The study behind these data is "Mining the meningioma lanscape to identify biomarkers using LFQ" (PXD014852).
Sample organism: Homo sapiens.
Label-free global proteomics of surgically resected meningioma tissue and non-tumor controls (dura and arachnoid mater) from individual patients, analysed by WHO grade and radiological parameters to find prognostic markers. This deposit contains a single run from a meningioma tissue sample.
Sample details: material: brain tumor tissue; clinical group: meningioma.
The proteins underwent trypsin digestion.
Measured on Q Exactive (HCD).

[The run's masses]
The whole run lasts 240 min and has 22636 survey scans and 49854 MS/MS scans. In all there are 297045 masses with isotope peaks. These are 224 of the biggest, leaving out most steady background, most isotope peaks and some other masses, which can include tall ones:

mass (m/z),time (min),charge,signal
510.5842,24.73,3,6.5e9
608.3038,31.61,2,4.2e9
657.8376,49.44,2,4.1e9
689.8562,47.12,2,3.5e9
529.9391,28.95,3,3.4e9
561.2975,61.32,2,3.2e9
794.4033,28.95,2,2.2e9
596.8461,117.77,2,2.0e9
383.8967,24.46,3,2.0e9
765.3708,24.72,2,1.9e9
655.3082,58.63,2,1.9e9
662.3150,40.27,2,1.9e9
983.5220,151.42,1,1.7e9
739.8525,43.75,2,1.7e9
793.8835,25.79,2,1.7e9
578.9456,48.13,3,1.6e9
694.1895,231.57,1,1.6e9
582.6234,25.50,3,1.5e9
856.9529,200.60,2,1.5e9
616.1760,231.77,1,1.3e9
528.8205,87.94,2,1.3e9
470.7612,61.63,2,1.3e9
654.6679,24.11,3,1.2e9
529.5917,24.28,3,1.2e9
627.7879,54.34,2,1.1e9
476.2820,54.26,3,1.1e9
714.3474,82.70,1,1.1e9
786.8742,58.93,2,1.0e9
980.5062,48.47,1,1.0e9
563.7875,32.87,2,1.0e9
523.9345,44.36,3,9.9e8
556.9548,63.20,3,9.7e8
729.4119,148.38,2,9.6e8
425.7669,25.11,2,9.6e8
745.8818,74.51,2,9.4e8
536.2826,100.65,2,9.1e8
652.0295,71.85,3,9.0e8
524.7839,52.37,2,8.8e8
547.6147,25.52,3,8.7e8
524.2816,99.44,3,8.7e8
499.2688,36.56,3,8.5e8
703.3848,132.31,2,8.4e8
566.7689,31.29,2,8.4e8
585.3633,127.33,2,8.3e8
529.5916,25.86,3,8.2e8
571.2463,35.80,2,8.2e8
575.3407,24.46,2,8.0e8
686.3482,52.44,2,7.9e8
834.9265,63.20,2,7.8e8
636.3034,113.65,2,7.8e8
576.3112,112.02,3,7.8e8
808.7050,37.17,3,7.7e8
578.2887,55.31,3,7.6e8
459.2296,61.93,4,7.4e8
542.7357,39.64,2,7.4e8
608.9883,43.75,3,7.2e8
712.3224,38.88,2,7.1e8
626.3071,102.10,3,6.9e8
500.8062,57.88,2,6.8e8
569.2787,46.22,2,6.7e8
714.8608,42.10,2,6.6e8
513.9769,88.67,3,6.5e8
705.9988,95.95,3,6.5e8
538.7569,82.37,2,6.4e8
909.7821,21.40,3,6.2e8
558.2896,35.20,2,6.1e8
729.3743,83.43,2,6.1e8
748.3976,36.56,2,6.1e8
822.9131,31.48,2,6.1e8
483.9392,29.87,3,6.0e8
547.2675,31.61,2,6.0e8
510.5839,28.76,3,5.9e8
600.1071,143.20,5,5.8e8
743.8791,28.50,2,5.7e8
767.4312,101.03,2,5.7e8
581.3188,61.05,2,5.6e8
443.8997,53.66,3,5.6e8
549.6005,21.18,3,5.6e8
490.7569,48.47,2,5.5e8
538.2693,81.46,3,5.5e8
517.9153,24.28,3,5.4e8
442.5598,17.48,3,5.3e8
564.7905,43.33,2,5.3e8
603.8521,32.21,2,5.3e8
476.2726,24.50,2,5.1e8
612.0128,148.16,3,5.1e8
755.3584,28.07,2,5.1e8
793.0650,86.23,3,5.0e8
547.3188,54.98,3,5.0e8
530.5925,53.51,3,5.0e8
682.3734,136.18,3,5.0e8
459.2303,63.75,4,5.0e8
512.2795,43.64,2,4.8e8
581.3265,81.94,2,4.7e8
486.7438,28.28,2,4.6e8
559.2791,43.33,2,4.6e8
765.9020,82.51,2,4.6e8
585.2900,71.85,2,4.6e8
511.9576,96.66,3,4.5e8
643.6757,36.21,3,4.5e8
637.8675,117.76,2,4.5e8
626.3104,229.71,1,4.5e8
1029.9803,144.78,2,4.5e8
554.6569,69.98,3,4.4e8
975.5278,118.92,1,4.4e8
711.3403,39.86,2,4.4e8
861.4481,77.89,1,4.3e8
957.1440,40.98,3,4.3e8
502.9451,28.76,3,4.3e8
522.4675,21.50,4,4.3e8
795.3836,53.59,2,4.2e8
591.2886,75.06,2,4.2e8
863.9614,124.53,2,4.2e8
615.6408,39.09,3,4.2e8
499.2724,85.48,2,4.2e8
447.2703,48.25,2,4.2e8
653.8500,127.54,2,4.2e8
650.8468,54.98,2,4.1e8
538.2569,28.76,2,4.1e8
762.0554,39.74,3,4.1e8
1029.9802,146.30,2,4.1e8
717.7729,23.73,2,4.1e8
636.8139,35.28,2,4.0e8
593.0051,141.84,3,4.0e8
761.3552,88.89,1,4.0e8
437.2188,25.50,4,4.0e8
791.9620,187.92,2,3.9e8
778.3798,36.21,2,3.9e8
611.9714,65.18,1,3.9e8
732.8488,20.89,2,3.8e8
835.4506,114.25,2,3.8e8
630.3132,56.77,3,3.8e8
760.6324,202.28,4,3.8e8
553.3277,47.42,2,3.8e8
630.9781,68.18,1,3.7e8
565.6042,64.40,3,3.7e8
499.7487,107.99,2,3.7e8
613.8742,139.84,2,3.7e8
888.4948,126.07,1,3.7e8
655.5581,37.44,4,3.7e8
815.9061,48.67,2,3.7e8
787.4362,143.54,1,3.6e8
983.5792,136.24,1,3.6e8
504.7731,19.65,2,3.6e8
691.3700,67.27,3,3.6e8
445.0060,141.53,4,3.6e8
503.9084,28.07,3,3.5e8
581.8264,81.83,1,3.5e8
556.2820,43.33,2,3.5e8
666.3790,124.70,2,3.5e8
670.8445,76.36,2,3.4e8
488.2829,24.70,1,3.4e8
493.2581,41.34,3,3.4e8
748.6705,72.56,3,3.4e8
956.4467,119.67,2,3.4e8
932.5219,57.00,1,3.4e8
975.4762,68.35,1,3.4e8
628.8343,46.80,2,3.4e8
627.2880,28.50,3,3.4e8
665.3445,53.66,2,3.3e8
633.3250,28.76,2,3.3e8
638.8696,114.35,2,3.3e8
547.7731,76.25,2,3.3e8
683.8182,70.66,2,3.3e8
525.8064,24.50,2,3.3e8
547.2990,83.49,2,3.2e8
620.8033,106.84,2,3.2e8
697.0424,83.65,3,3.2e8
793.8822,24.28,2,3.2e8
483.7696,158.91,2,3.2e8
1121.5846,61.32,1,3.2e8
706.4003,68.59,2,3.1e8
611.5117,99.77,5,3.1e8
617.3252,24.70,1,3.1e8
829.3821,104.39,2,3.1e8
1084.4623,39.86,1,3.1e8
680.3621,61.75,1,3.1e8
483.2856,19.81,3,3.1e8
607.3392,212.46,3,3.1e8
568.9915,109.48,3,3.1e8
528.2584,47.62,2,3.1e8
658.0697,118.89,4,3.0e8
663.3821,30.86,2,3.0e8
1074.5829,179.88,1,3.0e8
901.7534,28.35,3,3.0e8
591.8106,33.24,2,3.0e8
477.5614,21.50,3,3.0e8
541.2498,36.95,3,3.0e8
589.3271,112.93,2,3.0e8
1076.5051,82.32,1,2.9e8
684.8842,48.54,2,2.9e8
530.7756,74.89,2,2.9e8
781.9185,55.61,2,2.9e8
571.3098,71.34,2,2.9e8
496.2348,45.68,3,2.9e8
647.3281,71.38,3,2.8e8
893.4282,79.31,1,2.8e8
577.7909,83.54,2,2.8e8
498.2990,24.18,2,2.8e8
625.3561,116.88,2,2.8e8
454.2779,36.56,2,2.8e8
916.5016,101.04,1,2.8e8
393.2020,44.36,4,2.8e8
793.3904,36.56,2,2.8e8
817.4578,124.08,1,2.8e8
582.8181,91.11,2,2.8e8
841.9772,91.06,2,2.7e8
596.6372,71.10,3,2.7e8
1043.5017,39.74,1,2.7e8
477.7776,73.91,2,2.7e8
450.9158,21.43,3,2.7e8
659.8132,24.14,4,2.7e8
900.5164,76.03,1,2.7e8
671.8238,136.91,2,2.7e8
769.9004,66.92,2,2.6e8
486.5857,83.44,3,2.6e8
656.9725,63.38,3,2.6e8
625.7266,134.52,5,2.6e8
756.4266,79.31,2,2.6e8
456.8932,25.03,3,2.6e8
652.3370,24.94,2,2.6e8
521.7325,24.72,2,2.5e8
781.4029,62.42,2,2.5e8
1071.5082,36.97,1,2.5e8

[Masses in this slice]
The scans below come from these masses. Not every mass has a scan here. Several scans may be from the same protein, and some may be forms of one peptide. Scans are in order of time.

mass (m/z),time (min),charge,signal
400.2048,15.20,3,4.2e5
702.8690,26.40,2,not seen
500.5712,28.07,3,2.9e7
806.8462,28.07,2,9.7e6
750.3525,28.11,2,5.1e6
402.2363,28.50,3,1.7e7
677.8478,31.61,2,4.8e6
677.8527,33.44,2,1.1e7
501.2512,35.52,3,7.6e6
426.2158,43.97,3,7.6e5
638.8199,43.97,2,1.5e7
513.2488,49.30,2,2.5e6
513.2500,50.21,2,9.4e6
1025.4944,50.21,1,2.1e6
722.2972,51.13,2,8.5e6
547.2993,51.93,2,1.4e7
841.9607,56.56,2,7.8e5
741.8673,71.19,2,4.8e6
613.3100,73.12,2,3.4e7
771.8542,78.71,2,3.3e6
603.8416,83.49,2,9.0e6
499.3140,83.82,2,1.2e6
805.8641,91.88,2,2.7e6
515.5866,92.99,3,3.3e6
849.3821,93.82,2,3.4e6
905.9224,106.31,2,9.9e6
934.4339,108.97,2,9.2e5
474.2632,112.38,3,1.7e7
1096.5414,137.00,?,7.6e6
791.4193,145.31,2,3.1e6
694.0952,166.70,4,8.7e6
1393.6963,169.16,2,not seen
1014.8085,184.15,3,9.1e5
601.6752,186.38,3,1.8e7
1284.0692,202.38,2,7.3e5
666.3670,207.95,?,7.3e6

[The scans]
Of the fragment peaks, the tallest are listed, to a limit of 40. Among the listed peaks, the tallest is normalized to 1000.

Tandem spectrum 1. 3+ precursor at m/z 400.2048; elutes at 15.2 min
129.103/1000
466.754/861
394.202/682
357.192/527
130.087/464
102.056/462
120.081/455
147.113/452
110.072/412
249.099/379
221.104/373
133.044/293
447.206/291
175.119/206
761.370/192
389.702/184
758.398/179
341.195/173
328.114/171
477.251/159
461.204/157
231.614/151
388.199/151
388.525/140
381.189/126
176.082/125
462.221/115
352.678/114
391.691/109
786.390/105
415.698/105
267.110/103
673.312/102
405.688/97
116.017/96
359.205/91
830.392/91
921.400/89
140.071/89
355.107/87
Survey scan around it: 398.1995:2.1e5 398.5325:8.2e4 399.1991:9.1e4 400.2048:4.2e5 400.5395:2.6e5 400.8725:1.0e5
Possible sequences: {"EHGRLEGC[Carbamidomethyl]LK": "90%"}
Fragment annotation: {"147.113": "y1", "477.251": "y4", "466.754": "y8^2", "357.192": "y9^3", "267.110": "b2", "129.103": "y1-H2O", "130.087": "y1-NH3", "249.099": "b2-H2O", "462.221": "b4-H2O", "231.614": "b4-H2O^2", "352.678": "b6-H2O^2", "761.370": "b7-H2O", "381.189": "b7-H2O^2", "921.400": "b8-H2O", "461.204": "b8-H2O^2", "102.056": "a1", "394.202": "precursor-H2O^3", "110.072": "immonium H", "133.044": "immonium C(cam)"}

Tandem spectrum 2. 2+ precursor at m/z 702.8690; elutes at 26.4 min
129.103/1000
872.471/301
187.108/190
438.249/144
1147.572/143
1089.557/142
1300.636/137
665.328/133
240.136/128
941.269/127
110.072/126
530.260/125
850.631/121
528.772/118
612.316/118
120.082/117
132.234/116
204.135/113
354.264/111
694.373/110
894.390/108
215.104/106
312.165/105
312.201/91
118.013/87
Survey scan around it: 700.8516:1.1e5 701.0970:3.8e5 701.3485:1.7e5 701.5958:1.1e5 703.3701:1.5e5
Possible sequences: {"KEFQLFSSPHGK": "90%"}
Fragment annotation: {"204.135": "y2", "438.249": "y4", "612.316": "y6", "872.471": "y8", "129.103": "y1-H2O", "187.108": "y2-NH3", "240.136": "b2-H2O", "110.072": "immonium H", "120.082": "immonium F"}

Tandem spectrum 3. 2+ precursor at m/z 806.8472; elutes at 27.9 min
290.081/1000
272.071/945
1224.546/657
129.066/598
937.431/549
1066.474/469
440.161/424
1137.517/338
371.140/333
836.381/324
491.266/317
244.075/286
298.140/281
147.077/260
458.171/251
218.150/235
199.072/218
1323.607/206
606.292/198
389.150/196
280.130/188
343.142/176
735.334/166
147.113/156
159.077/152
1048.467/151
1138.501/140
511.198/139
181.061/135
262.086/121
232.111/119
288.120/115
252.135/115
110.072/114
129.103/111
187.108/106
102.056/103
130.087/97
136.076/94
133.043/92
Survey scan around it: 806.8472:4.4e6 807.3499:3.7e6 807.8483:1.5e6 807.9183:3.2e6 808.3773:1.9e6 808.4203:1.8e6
Possible sequences: {"EC[Carbamidomethyl]VSAETTEDC[Carbamidomethyl]IAK": "99%"}
Fragment annotation: {"147.113": "y1", "218.150": "y2", "491.266": "y4", "606.292": "y5", "735.334": "y6", "836.381": "y7", "937.431": "y8", "1066.474": "y9", "1137.517": "y10", "1224.546": "y11", "1323.607": "y12", "290.081": "b2", "389.150": "b3", "129.103": "y1-H2O", "130.087": "y1-NH3", "1048.467": "y9-H2O", "272.071": "b2-H2O", "371.140": "b3-H2O", "458.171": "b4-H2O", "102.056": "a1", "262.086": "a2", "159.077": "internal-SA", "187.108": "internal-VS", "288.120": "internal-SAE", "133.043": "immonium C(cam)"}

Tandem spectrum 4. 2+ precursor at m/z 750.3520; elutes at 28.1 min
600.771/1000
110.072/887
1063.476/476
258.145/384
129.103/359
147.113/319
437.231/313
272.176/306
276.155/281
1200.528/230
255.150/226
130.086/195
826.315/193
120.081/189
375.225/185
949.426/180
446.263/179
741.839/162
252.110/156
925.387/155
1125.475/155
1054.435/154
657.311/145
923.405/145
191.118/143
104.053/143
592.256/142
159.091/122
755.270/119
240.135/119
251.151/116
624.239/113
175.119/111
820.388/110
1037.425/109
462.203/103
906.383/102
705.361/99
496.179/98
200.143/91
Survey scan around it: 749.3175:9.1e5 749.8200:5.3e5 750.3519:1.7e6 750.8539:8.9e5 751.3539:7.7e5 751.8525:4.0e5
Possible sequences: {"WLHNEDQMAVEK": "99%"}
Fragment annotation: {"147.113": "y1", "276.155": "y2", "375.225": "y3", "446.263": "y4", "705.361": "y6", "820.388": "y7", "949.426": "y8", "1063.476": "y9", "1200.528": "y10", "600.771": "y10^2", "657.311": "y11^2", "437.231": "b3", "923.405": "b7", "462.203": "b7^2", "1054.435": "b8", "1125.475": "b9", "129.103": "y1-H2O", "130.086": "y1-NH3", "258.145": "y2-H2O", "592.256": "y10-NH3^2", "906.383": "b7-NH3", "1037.425": "b8-NH3", "272.176": "a2", "741.839": "precursor-NH3^2", "251.151": "internal-LH", "252.110": "internal-HN", "496.179": "internal-HNED", "104.053": "immonium M", "110.072": "immonium H", "159.091": "immonium W"}

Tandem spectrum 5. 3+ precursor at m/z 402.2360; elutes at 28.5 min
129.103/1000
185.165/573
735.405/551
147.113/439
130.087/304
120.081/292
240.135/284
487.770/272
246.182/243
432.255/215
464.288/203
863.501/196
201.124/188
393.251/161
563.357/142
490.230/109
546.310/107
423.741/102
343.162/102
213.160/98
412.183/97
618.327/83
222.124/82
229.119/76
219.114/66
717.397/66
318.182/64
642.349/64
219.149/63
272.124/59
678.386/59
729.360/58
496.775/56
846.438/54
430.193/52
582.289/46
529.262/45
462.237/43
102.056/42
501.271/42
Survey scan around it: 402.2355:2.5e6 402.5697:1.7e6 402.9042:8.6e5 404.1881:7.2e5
Possible sequences: {"LVEKGDVAFVK": "99%"}
Fragment annotation: {"147.113": "y1", "246.182": "y2", "393.251": "y3", "464.288": "y4", "563.357": "y5", "678.386": "y6", "735.405": "y7", "863.501": "y8", "432.255": "y8^2", "496.775": "y9^2", "546.310": "y10^2", "213.160": "b2", "642.349": "b6", "129.103": "y1-H2O", "130.087": "y1-NH3", "717.397": "y7-H2O", "423.741": "y8-NH3^2", "487.770": "y9-H2O^2", "185.165": "a2", "201.124": "internal-VE-CO", "219.114": "internal-AF", "229.119": "internal-VE", "272.124": "internal-GDV", "318.182": "internal-VAF", "343.162": "internal-GDVA", "430.193": "internal-EKGD", "102.056": "immonium E", "120.081": "immonium F"}

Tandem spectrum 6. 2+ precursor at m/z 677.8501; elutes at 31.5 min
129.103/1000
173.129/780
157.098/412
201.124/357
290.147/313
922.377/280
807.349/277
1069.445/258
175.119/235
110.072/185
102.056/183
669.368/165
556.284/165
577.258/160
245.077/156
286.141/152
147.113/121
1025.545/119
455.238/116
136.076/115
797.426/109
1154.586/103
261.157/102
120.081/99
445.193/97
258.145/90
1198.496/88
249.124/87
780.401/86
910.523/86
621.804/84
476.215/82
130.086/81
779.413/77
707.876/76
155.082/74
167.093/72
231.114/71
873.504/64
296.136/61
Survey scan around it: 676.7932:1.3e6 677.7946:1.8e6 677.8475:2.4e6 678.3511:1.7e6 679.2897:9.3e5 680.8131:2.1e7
Possible sequences: {"SLEDLQLTH[Carbamidomethyl]NK": "90%"}
Fragment annotation: {"147.113": "y1", "261.157": "y2", "455.238": "y3", "556.284": "y4", "669.368": "y5", "797.426": "y6", "910.523": "y7", "1025.545": "y8", "1154.586": "y9", "201.124": "b2", "445.193": "b4", "129.103": "y1-H2O", "130.086": "y1-NH3", "779.413": "y6-H2O", "780.401": "y6-NH3", "173.129": "a2", "102.056": "immonium E", "110.072": "immonium H"}

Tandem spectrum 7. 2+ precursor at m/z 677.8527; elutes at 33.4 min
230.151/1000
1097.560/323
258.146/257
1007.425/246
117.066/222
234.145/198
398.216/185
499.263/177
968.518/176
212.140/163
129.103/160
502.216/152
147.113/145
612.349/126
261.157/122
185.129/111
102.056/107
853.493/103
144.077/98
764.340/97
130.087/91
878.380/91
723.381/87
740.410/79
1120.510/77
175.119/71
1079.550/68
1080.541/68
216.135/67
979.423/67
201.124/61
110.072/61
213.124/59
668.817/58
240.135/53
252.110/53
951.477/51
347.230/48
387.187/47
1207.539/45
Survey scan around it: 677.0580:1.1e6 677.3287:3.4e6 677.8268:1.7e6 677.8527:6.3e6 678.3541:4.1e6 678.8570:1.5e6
Possible sequences: {"[Carbamidomethyl]-SLEDLQLTHNK": "65%"}
Fragment annotation: {"147.113": "y1", "261.157": "y2", "398.216": "y3", "499.263": "y4", "612.349": "y5", "740.410": "y6", "853.493": "y7", "968.518": "y8", "1097.560": "y9", "258.146": "b2", "387.187": "b3", "502.216": "b4", "129.103": "y1-H2O", "130.087": "y1-NH3", "723.381": "y6-NH3", "1079.550": "y9-H2O", "1080.541": "y9-NH3", "240.135": "b2-H2O", "117.066": "a1", "230.151": "a2", "252.110": "internal-HN", "102.056": "immonium E", "110.072": "immonium H"}

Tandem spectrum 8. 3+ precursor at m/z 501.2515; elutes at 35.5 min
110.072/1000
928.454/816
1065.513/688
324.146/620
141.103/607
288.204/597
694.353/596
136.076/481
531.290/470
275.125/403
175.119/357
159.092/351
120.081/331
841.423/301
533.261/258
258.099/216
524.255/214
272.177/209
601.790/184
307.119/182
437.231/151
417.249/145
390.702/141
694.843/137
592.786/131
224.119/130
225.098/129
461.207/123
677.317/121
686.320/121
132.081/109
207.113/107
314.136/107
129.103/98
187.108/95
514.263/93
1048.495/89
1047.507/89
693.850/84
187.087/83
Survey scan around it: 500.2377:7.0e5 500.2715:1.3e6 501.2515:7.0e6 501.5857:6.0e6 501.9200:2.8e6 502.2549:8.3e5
Possible sequences: {"IWHHSFYNELR": "99%"}
Fragment annotation: {"175.119": "y1", "288.204": "y2", "417.249": "y3", "531.290": "y4", "694.353": "y5", "841.423": "y6", "928.454": "y7", "1065.513": "y8", "533.261": "y8^2", "601.790": "y9^2", "437.231": "b3", "514.263": "y4-NH3", "1047.507": "y8-H2O", "1048.495": "y8-NH3", "524.255": "y8-H2O^2", "592.786": "y9-H2O^2", "686.320": "y10-NH3^2", "272.177": "a2", "225.098": "internal-HS", "275.125": "internal-HH", "324.146": "internal-WH", "461.207": "internal-WHH", "110.072": "immonium H", "120.081": "immonium F", "136.076": "immonium Y", "159.092": "immonium W"}

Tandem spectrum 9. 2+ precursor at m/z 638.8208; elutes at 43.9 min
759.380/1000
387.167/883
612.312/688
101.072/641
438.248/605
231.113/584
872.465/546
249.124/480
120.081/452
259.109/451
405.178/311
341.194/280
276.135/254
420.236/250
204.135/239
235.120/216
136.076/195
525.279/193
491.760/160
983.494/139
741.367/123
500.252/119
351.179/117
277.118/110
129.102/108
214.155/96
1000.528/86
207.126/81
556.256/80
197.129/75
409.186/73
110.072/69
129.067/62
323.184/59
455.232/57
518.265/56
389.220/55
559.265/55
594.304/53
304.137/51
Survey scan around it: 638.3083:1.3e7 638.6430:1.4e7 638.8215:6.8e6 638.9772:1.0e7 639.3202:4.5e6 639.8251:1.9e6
Against scan 2, the neutral mass is about 128.10 Da lighter. The peaks in common include scan 2's y2, y4, y6 and y8.
Possible sequences: {"EFQLFSSPHGK": "99%"}
Fragment annotation: {"204.135": "y2", "341.194": "y3", "438.248": "y4", "525.279": "y5", "612.312": "y6", "759.380": "y7", "872.465": "y8", "1000.528": "y9", "277.118": "b2", "405.178": "b3", "518.265": "b4", "129.102": "y1-H2O", "323.184": "y3-H2O", "420.236": "y4-H2O", "594.304": "y6-H2O", "741.367": "y7-H2O", "983.494": "y9-NH3", "491.760": "y9-H2O^2", "259.109": "b2-H2O", "387.167": "b3-H2O", "500.252": "b4-H2O", "249.124": "a2", "207.126": "internal-PH-CO", "235.120": "internal-PH", "276.135": "internal-FQ", "389.220": "internal-FQL", "409.186": "internal-SSPH", "101.072": "immonium Q", "110.072": "immonium H", "120.081": "immonium F"}

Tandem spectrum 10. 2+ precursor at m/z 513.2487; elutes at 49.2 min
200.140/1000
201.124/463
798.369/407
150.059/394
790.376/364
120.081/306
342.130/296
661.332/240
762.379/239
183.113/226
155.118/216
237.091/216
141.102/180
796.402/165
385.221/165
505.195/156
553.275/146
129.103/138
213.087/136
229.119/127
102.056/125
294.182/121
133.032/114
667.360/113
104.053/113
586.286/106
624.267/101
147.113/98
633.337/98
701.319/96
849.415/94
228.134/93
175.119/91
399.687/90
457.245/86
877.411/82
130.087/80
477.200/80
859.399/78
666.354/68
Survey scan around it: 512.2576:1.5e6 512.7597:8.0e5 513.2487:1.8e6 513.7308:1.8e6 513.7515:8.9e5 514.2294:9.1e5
Possible sequences: {"NIPDEYFK": "99%"}
Fragment annotation: {"147.113": "y1", "294.182": "y2", "457.245": "y3", "586.286": "y4", "701.319": "y5", "798.369": "y6", "399.687": "y6^2", "228.134": "b2", "129.103": "y1-H2O", "130.087": "y1-NH3", "200.140": "a2", "342.130": "internal-PDE", "505.195": "internal-PDEY", "102.056": "immonium E", "120.081": "immonium F"}

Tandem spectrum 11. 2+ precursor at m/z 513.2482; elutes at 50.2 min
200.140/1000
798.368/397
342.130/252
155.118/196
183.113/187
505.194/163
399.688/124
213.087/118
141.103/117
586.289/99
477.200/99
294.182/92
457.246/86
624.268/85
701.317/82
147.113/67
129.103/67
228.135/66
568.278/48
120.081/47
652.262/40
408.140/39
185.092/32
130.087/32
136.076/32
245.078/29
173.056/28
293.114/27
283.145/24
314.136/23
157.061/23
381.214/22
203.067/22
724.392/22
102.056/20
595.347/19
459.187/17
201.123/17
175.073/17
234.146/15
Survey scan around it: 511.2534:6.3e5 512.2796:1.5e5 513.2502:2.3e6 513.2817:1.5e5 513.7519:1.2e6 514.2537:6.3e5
The same precursor as scan 10. Shared peaks include that scan's b2, y1, y2, y3, y4, y5, y6 and y6^2.
Possible sequences: {"NIPDEYFK": "90%"}
Fragment annotation: {"147.113": "y1", "294.182": "y2", "457.246": "y3", "586.289": "y4", "701.317": "y5", "798.368": "y6", "399.688": "y6^2", "228.135": "b2", "129.103": "y1-H2O", "130.087": "y1-NH3", "568.278": "y4-H2O", "200.140": "a2", "185.092": "internal-PD-CO", "213.087": "internal-PD", "245.078": "internal-DE", "293.114": "internal-EY", "342.130": "internal-PDE", "408.140": "internal-DEY", "505.194": "internal-PDEY", "652.262": "internal-PDEYF", "102.056": "immonium E", "120.081": "immonium F", "136.076": "immonium Y"}

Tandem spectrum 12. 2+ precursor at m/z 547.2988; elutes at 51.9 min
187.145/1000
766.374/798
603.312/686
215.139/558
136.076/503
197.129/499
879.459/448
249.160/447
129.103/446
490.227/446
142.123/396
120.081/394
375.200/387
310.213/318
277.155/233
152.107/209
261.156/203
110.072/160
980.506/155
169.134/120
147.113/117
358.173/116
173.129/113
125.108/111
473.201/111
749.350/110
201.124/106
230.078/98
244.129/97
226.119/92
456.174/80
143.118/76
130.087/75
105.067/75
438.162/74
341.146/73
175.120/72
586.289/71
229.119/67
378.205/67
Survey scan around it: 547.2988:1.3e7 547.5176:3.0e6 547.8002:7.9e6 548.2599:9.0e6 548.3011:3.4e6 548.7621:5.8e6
Possible sequences: {"LTLYLDNNK": "99%"}
Fragment annotation: {"147.113": "y1", "261.156": "y2", "375.200": "y3", "490.227": "y4", "603.312": "y5", "766.374": "y6", "879.459": "y7", "980.506": "y8", "215.139": "b2", "129.103": "y1-H2O", "130.087": "y1-NH3", "244.129": "y2-NH3", "358.173": "y3-NH3", "473.201": "y4-NH3", "586.289": "y5-NH3", "749.350": "y6-NH3", "197.129": "b2-H2O", "310.213": "b3-H2O", "187.145": "a2", "201.124": "internal-LD-CO", "229.119": "internal-LD", "230.078": "internal-DN", "249.160": "internal-LY-CO", "277.155": "internal-LY", "378.205": "internal-TLY", "136.076": "immonium Y"}

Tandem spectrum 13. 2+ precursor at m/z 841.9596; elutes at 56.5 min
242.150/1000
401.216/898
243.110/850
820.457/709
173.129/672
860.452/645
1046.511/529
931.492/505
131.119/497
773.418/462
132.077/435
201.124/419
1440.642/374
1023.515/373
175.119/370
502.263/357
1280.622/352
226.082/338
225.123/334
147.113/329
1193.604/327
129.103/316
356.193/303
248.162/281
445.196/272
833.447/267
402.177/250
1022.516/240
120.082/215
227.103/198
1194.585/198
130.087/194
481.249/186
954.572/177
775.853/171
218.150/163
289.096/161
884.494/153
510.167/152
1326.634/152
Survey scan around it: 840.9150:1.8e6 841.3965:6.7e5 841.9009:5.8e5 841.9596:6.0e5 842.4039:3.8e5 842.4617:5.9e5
Possible sequences: no confident match

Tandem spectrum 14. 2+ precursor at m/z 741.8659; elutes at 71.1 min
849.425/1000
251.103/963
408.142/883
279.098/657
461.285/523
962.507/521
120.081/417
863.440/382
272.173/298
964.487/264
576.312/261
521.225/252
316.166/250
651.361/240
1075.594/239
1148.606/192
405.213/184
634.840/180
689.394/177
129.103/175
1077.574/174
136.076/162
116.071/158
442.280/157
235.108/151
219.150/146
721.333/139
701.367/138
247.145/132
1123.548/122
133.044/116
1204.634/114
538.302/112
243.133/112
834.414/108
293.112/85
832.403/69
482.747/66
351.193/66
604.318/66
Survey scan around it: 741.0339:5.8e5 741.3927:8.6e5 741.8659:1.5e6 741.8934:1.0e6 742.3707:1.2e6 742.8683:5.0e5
Possible sequences: {"DYELLC[Carbamidomethyl]LDGTRK": "99%"}
Fragment annotation: {"461.285": "y4", "576.312": "y5", "689.394": "y6", "849.425": "y7", "962.507": "y8", "1075.594": "y9", "538.302": "y9^2", "1204.634": "y10", "279.098": "b2", "408.142": "b3", "521.225": "b4", "129.103": "y1-H2O", "832.403": "y7-NH3", "251.103": "a2", "243.133": "internal-EL", "293.112": "internal-YE", "133.044": "immonium C(cam)", "136.076": "immonium Y"}

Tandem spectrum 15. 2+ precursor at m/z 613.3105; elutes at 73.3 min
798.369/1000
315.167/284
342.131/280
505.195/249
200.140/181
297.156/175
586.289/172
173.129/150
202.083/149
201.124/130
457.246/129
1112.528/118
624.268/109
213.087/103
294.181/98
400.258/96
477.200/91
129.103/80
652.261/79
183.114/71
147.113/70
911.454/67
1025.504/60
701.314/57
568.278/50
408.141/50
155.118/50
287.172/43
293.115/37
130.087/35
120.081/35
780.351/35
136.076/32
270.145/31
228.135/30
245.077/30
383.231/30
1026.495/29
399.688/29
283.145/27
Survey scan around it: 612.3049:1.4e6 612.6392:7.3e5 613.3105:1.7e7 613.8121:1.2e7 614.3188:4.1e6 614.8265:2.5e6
Compared with scan 10, the neutral mass is about 200.12 Da heavier. The peaks in common include that scan's y1, y2, y3, y4, y5, y6 and y6^2.
Possible sequences: {"ISNIPDEYFK": "99%"}
Fragment annotation: {"147.113": "y1", "294.181": "y2", "457.246": "y3", "586.289": "y4", "701.314": "y5", "798.369": "y6", "399.688": "y6^2", "911.454": "y7", "1025.504": "y8", "1112.528": "y9", "201.124": "b2", "315.167": "b3", "129.103": "y1-H2O", "130.087": "y1-NH3", "568.278": "y4-H2O", "780.351": "y6-H2O", "183.114": "b2-H2O", "297.156": "b3-H2O", "173.129": "a2", "287.172": "a3", "200.140": "internal-NI-CO", "202.083": "internal-SN", "213.087": "internal-PD", "228.135": "internal-NI", "245.077": "internal-DE", "293.115": "internal-EY", "342.131": "internal-PDE", "408.141": "internal-DEY", "505.195": "internal-PDEY", "652.261": "internal-PDEYF", "120.081": "immonium F", "136.076": "immonium Y"}

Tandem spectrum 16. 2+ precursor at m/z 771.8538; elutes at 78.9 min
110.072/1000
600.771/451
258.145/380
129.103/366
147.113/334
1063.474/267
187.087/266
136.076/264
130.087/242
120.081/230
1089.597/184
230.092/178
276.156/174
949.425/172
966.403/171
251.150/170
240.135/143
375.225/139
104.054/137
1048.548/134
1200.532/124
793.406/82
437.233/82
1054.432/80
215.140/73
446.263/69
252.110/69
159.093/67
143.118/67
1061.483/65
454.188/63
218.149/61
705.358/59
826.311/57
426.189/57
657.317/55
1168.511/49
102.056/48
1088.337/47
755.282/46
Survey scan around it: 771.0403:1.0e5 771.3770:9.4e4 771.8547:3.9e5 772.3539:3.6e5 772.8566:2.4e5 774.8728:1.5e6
Relative to scan 4, the neutral mass is about 43.00 Da heavier. The peaks in common include that scan's y3, y4, y6, y8, y9, y10, y10^2 and y11^2. Shifted by that mass: that scan's b7 to 966.403.
Possible sequences: {"[Carbamyl]-WLHNEDQMAVEK": "90%"}
Fragment annotation: {"147.113": "y1", "276.156": "y2", "375.225": "y3", "446.263": "y4", "705.358": "y6", "949.425": "y8", "1063.474": "y9", "1200.532": "y10", "600.771": "y10^2", "657.317": "y11^2", "230.092": "b1", "966.403": "b7", "129.103": "y1-H2O", "130.087": "y1-NH3", "258.145": "y2-H2O", "251.150": "internal-LH", "252.110": "internal-HN", "102.056": "immonium E", "104.054": "immonium M", "110.072": "immonium H", "159.093": "immonium W"}

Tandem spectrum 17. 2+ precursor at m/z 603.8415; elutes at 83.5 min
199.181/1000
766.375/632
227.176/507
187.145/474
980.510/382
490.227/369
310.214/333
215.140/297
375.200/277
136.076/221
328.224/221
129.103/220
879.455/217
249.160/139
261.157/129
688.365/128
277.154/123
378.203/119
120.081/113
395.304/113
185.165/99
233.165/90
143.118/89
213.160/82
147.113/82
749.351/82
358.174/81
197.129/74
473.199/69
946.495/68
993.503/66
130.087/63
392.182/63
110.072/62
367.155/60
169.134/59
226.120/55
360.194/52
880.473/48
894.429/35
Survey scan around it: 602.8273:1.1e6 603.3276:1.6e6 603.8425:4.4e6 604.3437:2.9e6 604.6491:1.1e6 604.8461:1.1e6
Compared with scan 12, the neutral mass is about 113.09 Da heavier. Recurring here: that scan's y1, y2, y3, y4, y6, y7 and y8. Moved by the same mass: scan 12's b2 to 328.224 (b3 here).
Possible sequences: {"LLTLYLDNNK": "99%"}
Fragment annotation: {"147.113": "y1", "261.157": "y2", "375.200": "y3", "490.227": "y4", "766.375": "y6", "879.455": "y7", "980.510": "y8", "227.176": "b2", "328.224": "b3", "129.103": "y1-H2O", "130.087": "y1-NH3", "358.174": "y3-NH3", "473.199": "y4-NH3", "749.351": "y6-NH3", "310.214": "b3-H2O", "199.181": "a2", "187.145": "internal-LT-CO", "197.129": "internal-LT-H2O", "215.140": "internal-LT", "249.160": "internal-LY-CO", "277.154": "internal-LY", "360.194": "internal-TLY-H2O", "378.203": "internal-TLY", "392.182": "internal-YLD", "136.076": "immonium Y"}

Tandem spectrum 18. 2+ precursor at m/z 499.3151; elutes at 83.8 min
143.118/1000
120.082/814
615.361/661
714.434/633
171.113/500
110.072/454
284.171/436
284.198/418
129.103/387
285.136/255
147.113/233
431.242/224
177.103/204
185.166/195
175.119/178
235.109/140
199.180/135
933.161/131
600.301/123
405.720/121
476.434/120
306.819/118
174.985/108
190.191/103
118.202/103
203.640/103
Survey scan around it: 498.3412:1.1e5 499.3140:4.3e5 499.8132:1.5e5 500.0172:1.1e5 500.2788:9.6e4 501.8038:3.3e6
Possible sequences: {"GLLVAIFHK": "99%"}
Fragment annotation: {"147.113": "y1", "284.171": "y2", "431.242": "y3", "615.361": "y5", "714.434": "y6", "171.113": "b2", "284.198": "b3", "129.103": "y1-H2O", "143.118": "a2", "285.136": "internal-FH", "110.072": "immonium H", "120.082": "immonium F"}

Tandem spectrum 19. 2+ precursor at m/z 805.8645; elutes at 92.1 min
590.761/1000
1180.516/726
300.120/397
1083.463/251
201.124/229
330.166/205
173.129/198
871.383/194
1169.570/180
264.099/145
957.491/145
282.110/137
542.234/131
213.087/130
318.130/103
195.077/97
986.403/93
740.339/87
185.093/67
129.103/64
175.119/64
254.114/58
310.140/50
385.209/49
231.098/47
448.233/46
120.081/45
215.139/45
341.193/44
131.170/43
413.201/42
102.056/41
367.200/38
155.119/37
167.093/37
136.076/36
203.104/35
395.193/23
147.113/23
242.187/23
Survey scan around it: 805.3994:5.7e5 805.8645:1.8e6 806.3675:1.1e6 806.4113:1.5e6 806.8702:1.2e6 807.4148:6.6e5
Possible sequences: {"ETSLPPDMYEC[Carbamidomethyl]LR": "99%"}
Fragment annotation: {"175.119": "y1", "448.233": "y3", "986.403": "y7", "1083.463": "y8", "542.234": "y8^2", "1180.516": "y9", "590.761": "y9^2", "231.098": "b2", "318.130": "b3", "871.383": "b8", "213.087": "b2-H2O", "300.120": "b3-H2O", "413.201": "b4-H2O", "102.056": "a1", "203.104": "a2", "173.129": "internal-SL-CO", "201.124": "internal-SL", "310.140": "internal-PPD", "136.076": "immonium Y"}

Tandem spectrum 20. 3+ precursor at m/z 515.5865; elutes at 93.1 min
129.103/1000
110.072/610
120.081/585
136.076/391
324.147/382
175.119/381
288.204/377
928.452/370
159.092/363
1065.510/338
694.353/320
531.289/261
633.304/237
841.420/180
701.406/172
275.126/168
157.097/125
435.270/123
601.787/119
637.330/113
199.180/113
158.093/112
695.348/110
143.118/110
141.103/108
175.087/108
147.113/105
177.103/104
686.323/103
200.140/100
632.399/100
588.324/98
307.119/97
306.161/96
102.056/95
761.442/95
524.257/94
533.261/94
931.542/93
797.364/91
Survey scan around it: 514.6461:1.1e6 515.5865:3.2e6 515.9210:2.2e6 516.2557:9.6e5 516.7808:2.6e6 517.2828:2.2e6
Against scan 8, this peptide measures about 43.00 Da heavier. Shared peaks include that scan's y2, y4, y5, y6, y7, y8, y8^2 and y9^2.
Possible sequences: {"[Carbamyl]-IWHHSFYNELR": "85%"}
Fragment annotation: {"175.119": "y1", "288.204": "y2", "531.289": "y4", "694.353": "y5", "841.420": "y6", "928.452": "y7", "1065.510": "y8", "533.261": "y8^2", "601.787": "y9^2", "157.097": "b1", "158.093": "y1-NH3", "524.257": "y8-H2O^2", "686.323": "b5-H2O", "129.103": "a1", "275.126": "internal-HH", "324.147": "internal-WH", "102.056": "immonium E", "110.072": "immonium H", "120.081": "immonium F", "136.076": "immonium Y", "159.092": "immonium W"}

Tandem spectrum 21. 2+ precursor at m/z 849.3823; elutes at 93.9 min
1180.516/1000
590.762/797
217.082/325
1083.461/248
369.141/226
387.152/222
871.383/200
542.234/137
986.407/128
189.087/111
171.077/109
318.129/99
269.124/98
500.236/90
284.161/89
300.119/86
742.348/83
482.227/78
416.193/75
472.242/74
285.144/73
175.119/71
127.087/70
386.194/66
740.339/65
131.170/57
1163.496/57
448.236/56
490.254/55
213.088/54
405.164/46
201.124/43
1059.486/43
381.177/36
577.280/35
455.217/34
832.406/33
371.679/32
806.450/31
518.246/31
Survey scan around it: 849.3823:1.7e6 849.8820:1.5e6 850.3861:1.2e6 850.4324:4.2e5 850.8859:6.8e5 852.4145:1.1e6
Against scan 19, this peptide measures about 87.04 Da heavier. Shared peaks include scan 19's y1, y3, y7, y8, y8^2, y9 and y9^2. Shifted by that mass: that scan's b2 to 318.129 (b3 here), b3 to 405.164 (b4 here).
Possible sequences: {"SETSLPPDMYEC[Carbamidomethyl]LR": "99%"}
Fragment annotation: {"175.119": "y1", "448.236": "y3", "577.280": "y4", "740.339": "y5", "871.383": "y6", "986.407": "y7", "1083.461": "y8", "542.234": "y8^2", "1180.516": "y9", "590.762": "y9^2", "217.082": "b2", "318.129": "b3", "405.164": "b4", "518.246": "b5", "1163.496": "y9-NH3", "300.119": "b3-H2O", "387.152": "b4-H2O", "500.236": "b5-H2O", "189.087": "a2", "490.254": "a5", "201.124": "internal-SL", "213.088": "internal-PD"}

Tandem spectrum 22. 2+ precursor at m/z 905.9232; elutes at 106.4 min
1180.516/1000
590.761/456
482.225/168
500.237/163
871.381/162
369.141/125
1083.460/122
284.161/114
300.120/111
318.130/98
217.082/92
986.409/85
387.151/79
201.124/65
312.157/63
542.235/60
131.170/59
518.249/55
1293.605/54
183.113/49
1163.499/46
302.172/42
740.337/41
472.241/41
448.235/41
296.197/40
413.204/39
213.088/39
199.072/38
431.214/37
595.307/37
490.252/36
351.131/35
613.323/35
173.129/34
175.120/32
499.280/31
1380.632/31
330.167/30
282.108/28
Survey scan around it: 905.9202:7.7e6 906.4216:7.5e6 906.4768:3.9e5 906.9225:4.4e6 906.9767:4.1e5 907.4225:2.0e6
Relative to scan 21, this peptide measures about 113.08 Da heavier. The peaks in common include scan 21's y3, y5, y6, y7, y8, y8^2, y9 and y9^2. Shifted by that mass: scan 21's b2 to 330.167 (b3 here), b3 to 431.214 (b4 here), b4 to 518.249 (b5 here).
Possible sequences: {"ISETSLPPDMYEC[Carbamidomethyl]LR": "99%"}
Fragment annotation: {"175.120": "y1", "448.235": "y3", "740.337": "y5", "871.381": "y6", "986.409": "y7", "1083.460": "y8", "542.235": "y8^2", "1180.516": "y9", "590.761": "y9^2", "1293.605": "y10", "1380.632": "y11", "201.124": "b2", "330.167": "b3", "431.214": "b4", "518.249": "b5", "1163.499": "y9-NH3", "183.113": "b2-H2O", "312.157": "b3-H2O", "413.204": "b4-H2O", "500.237": "b5-H2O", "613.323": "b6-H2O", "173.129": "a2", "302.172": "a3", "490.252": "a5", "199.072": "internal-SE-H2O", "213.088": "internal-PD", "217.082": "internal-SE", "300.120": "internal-SET-H2O", "318.130": "internal-SET"}

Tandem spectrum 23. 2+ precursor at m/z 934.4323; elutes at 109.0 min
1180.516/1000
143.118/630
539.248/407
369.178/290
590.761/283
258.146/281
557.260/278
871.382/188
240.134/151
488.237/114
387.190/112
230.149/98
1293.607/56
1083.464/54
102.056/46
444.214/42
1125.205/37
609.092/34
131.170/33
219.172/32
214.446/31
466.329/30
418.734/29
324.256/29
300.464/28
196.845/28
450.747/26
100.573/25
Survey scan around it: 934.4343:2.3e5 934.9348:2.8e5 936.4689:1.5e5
Against scan 22, the neutral mass is about 57.02 Da heavier. Recurring here: scan 22's y6, y8, y9, y9^2 and y10. Moved by the same mass: scan 22's b2 to 258.146, b3 to 387.190, b4 to 488.237.
Possible sequences: {"[Carbamidomethyl]-ISETSLPPDMYEC[Carbamidomethyl]LR": "70%"}
Fragment annotation: {"871.382": "y6", "1083.464": "y8", "1180.516": "y9", "590.761": "y9^2", "1293.607": "y10", "258.146": "b2", "387.190": "b3", "488.237": "b4", "240.134": "b2-H2O", "369.178": "b3-H2O", "557.260": "b5-H2O", "143.118": "a1", "230.149": "a2", "102.056": "immonium E"}

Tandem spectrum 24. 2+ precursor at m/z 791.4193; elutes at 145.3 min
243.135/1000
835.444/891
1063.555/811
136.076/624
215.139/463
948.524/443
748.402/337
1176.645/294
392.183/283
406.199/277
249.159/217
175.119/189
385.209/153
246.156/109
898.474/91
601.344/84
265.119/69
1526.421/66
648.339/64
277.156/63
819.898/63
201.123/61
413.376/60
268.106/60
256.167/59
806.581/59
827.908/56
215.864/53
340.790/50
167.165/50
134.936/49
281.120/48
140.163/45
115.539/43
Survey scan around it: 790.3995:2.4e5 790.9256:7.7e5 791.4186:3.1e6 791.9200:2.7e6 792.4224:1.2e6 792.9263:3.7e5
Possible sequences: {"LEYLDLSFNQIAR": "99%"}
Fragment annotation: {"175.119": "y1", "246.156": "y2", "601.344": "y5", "748.402": "y6", "835.444": "y7", "948.524": "y8", "1063.555": "y9", "1176.645": "y10", "243.135": "b2", "406.199": "b3", "215.139": "a2", "201.123": "internal-LS", "249.159": "internal-YL-CO", "277.156": "internal-YL", "392.183": "internal-YLD", "136.076": "immonium Y"}

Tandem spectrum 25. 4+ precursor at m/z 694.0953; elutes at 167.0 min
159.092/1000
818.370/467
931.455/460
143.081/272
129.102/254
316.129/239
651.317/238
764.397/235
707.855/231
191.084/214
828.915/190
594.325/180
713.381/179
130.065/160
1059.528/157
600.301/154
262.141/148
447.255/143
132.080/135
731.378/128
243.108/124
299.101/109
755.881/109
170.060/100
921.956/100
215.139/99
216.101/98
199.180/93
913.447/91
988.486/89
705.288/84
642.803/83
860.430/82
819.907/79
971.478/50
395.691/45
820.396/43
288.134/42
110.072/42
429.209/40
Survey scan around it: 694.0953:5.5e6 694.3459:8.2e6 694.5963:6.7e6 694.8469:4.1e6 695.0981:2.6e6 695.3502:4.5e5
Possible sequences: {"SMGGKEDLIWELLNQAQEHFGKDK": "99%"}
Fragment annotation: {"262.141": "y2", "447.255": "y4", "594.325": "y5", "731.378": "y6", "860.430": "y7", "988.486": "y8", "1059.528": "y9", "651.317": "y11^2", "707.855": "y12^2", "764.397": "y13^2", "828.915": "y14^2", "921.956": "y15^2", "705.288": "b7", "818.370": "b8", "931.455": "b9", "129.102": "y1-H2O", "713.381": "y6-H2O", "642.803": "y11-NH3^2", "755.881": "y13-NH3^2", "819.907": "y14-H2O^2", "820.396": "y14-NH3^2", "913.447": "b9-H2O", "191.084": "a2", "243.108": "internal-NQ", "288.134": "internal-WE-CO", "316.129": "internal-WE", "110.072": "immonium H", "159.092": "immonium W"}

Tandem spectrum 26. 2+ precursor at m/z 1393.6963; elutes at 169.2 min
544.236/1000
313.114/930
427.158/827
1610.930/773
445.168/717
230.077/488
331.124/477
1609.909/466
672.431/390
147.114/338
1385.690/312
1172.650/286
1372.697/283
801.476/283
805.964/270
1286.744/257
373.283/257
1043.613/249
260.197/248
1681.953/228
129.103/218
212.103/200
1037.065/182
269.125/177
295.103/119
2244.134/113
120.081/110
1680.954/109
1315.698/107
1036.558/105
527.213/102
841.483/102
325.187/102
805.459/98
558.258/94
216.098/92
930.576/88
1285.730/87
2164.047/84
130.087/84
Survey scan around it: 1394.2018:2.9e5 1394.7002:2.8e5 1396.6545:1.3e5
Possible sequences: {"[Carbamyl]-DATNVGDEGGFAPNILENKEGLELLK": "90%"}
Fragment annotation: {"147.114": "y1", "260.197": "y2", "373.283": "y3", "672.431": "y6", "801.476": "y7", "1043.613": "y9", "1172.650": "y10", "1285.730": "y11", "1609.909": "y14", "805.459": "y14^2", "1680.954": "y15", "230.077": "b2", "331.124": "b3", "445.168": "b4", "544.236": "b5", "129.103": "y1-H2O", "130.087": "y1-NH3", "313.114": "b3-H2O", "427.158": "b4-H2O", "527.213": "b5-NH3", "212.103": "internal-PN", "216.098": "internal-TN", "325.187": "internal-PNI", "120.081": "immonium F"}

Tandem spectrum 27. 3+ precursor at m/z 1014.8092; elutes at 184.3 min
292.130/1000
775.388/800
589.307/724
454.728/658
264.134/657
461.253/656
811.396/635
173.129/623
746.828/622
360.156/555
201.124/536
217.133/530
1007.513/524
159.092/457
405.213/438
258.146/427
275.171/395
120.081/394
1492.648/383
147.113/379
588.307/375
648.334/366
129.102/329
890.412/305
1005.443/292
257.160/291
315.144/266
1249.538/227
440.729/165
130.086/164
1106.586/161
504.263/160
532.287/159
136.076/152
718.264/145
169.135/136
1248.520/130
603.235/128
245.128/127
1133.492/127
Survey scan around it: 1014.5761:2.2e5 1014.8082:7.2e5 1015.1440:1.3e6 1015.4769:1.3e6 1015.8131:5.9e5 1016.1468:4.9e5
Possible sequences: {"[Carbamidomethyl]-SFIKDYPVVSIEDPFDQDDWGAWQK": "75%"}
Fragment annotation: {"147.113": "y1", "275.171": "y2", "461.253": "y3", "532.287": "y4", "589.307": "y5", "775.388": "y6", "890.412": "y7", "1005.443": "y8", "1133.492": "y9", "1248.520": "y10", "1492.648": "y12", "746.828": "y12^2", "292.130": "b2", "405.213": "b3", "648.334": "b5", "811.396": "b6", "454.728": "b7^2", "1007.513": "b8", "504.263": "b8^2", "1106.586": "b9", "129.102": "y1-H2O", "130.086": "y1-NH3", "257.160": "y2-H2O", "258.146": "y2-NH3", "588.307": "b10-H2O^2", "264.134": "a2", "173.129": "internal-SI-CO", "201.124": "internal-SI", "217.133": "internal-PF-CO", "245.128": "internal-PF", "315.144": "internal-WQ", "360.156": "internal-DPF", "718.264": "internal-PFDQDD", "120.081": "immonium F", "136.076": "immonium Y", "159.092": "immonium W"}

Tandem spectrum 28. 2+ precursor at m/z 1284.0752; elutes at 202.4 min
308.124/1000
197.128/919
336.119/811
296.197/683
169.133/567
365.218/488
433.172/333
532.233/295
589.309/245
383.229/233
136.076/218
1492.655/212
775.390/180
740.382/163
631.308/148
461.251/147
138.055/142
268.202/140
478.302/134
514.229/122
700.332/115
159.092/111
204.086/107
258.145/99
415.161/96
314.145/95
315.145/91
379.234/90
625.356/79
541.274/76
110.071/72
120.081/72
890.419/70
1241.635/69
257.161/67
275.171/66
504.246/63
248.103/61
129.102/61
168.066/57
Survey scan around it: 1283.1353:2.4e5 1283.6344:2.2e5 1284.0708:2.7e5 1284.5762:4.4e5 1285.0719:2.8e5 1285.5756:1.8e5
Possible sequences: {"[Carbamidomethyl]-DYPVVSIEDPFDQDDWGAWQK": "70%"}
Fragment annotation: {"275.171": "y2", "461.251": "y3", "589.309": "y5", "775.390": "y6", "890.419": "y7", "1492.655": "y12", "336.119": "b2", "433.172": "b3", "631.308": "b5", "129.102": "y1-H2O", "257.161": "y2-H2O", "258.145": "y2-NH3", "415.161": "b3-H2O", "514.229": "b4-H2O", "700.332": "b6-H2O", "308.124": "a2", "169.133": "internal-PV-CO", "197.128": "internal-PV", "296.197": "internal-PVV", "315.145": "internal-WQ", "383.229": "internal-PVVS", "625.356": "internal-PVVSIE", "120.081": "immonium F", "136.076": "immonium Y", "159.092": "immonium W"}

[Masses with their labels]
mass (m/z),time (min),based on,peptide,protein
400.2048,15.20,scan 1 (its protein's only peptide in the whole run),EHGRLEGC[Carbamidomethyl]LK,CLEC11A (rests on one peptide)
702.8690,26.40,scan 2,KEFQLFSSPHGK,TF
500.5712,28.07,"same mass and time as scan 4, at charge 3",WLHNEDQMAVEK,TALDO1
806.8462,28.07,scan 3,EC[Carbamidomethyl]VSAETTEDC[Carbamidomethyl]IAK,TF
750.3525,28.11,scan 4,WLHNEDQMAVEK,TALDO1
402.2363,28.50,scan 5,LVEKGDVAFVK,TF
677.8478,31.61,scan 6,SLEDLQLTH[Carbamidomethyl]NK,LUM
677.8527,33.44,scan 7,[Carbamidomethyl]-SLEDLQLTHNK (uncertain),"LUM, if the peptide is right"
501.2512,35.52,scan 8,IWHHSFYNELR,ACTA2 (or a close relative)
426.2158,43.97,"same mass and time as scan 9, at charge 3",EFQLFSSPHGK,TF
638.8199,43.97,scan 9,EFQLFSSPHGK,TF
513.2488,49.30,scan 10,NIPDEYFK,LUM
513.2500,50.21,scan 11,NIPDEYFK,LUM
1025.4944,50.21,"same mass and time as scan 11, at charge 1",NIPDEYFK,LUM
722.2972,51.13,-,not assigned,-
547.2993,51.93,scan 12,LTLYLDNNK,LUM
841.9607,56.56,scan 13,not assigned,-
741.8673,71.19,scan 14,DYELLC[Carbamidomethyl]LDGTRK,TF
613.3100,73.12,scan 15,ISNIPDEYFK,LUM
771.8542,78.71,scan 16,[Carbamyl]-WLHNEDQMAVEK,TALDO1
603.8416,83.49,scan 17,LLTLYLDNNK,LUM
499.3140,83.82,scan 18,GLLVAIFHK,S100A6
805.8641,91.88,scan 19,ETSLPPDMYEC[Carbamidomethyl]LR,LUM
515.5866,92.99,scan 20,[Carbamyl]-IWHHSFYNELR,ACTA2 (or a close relative)
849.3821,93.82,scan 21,SETSLPPDMYEC[Carbamidomethyl]LR,LUM
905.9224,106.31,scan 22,ISETSLPPDMYEC[Carbamidomethyl]LR,LUM
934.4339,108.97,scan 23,[Carbamidomethyl]-ISETSLPPDMYEC[Carbamidomethyl]LR (uncertain),"LUM, if the peptide is right"
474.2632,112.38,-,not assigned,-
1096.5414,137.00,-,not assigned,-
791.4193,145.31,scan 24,LEYLDLSFNQIAR,LUM
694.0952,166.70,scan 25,SMGGKEDLIWELLNQAQEHFGKDK,TF
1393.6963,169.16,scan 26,[Carbamyl]-DATNVGDEGGFAPNILENKEGLELLK,ENO1
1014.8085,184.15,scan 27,[Carbamidomethyl]-SFIKDYPVVSIEDPFDQDDWGAWQK (uncertain),"ENO1, if the peptide is right"
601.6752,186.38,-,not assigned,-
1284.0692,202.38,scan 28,[Carbamidomethyl]-DYPVVSIEDPFDQDDWGAWQK (uncertain),"ENO1, if the peptide is right"
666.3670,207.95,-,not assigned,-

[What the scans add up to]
- Scans 2, 3, 5, 9, 14 and 25: 6 peptides of Serotransferrin (TF, P02787). These scans cover residues 274-297, 299-310, 386-399, 543-553 and 577-588 of its 698 residues.
- Scans 6, 10, 11, 12, 15, 17, 19, 21, 22 and 24: 9 peptides of Lumican (LUM, P51884). These scans cover residues 138-148, 186-198, 207-226 and 316-330 of its 338 residues. Scans 7 and 23 may belong here too.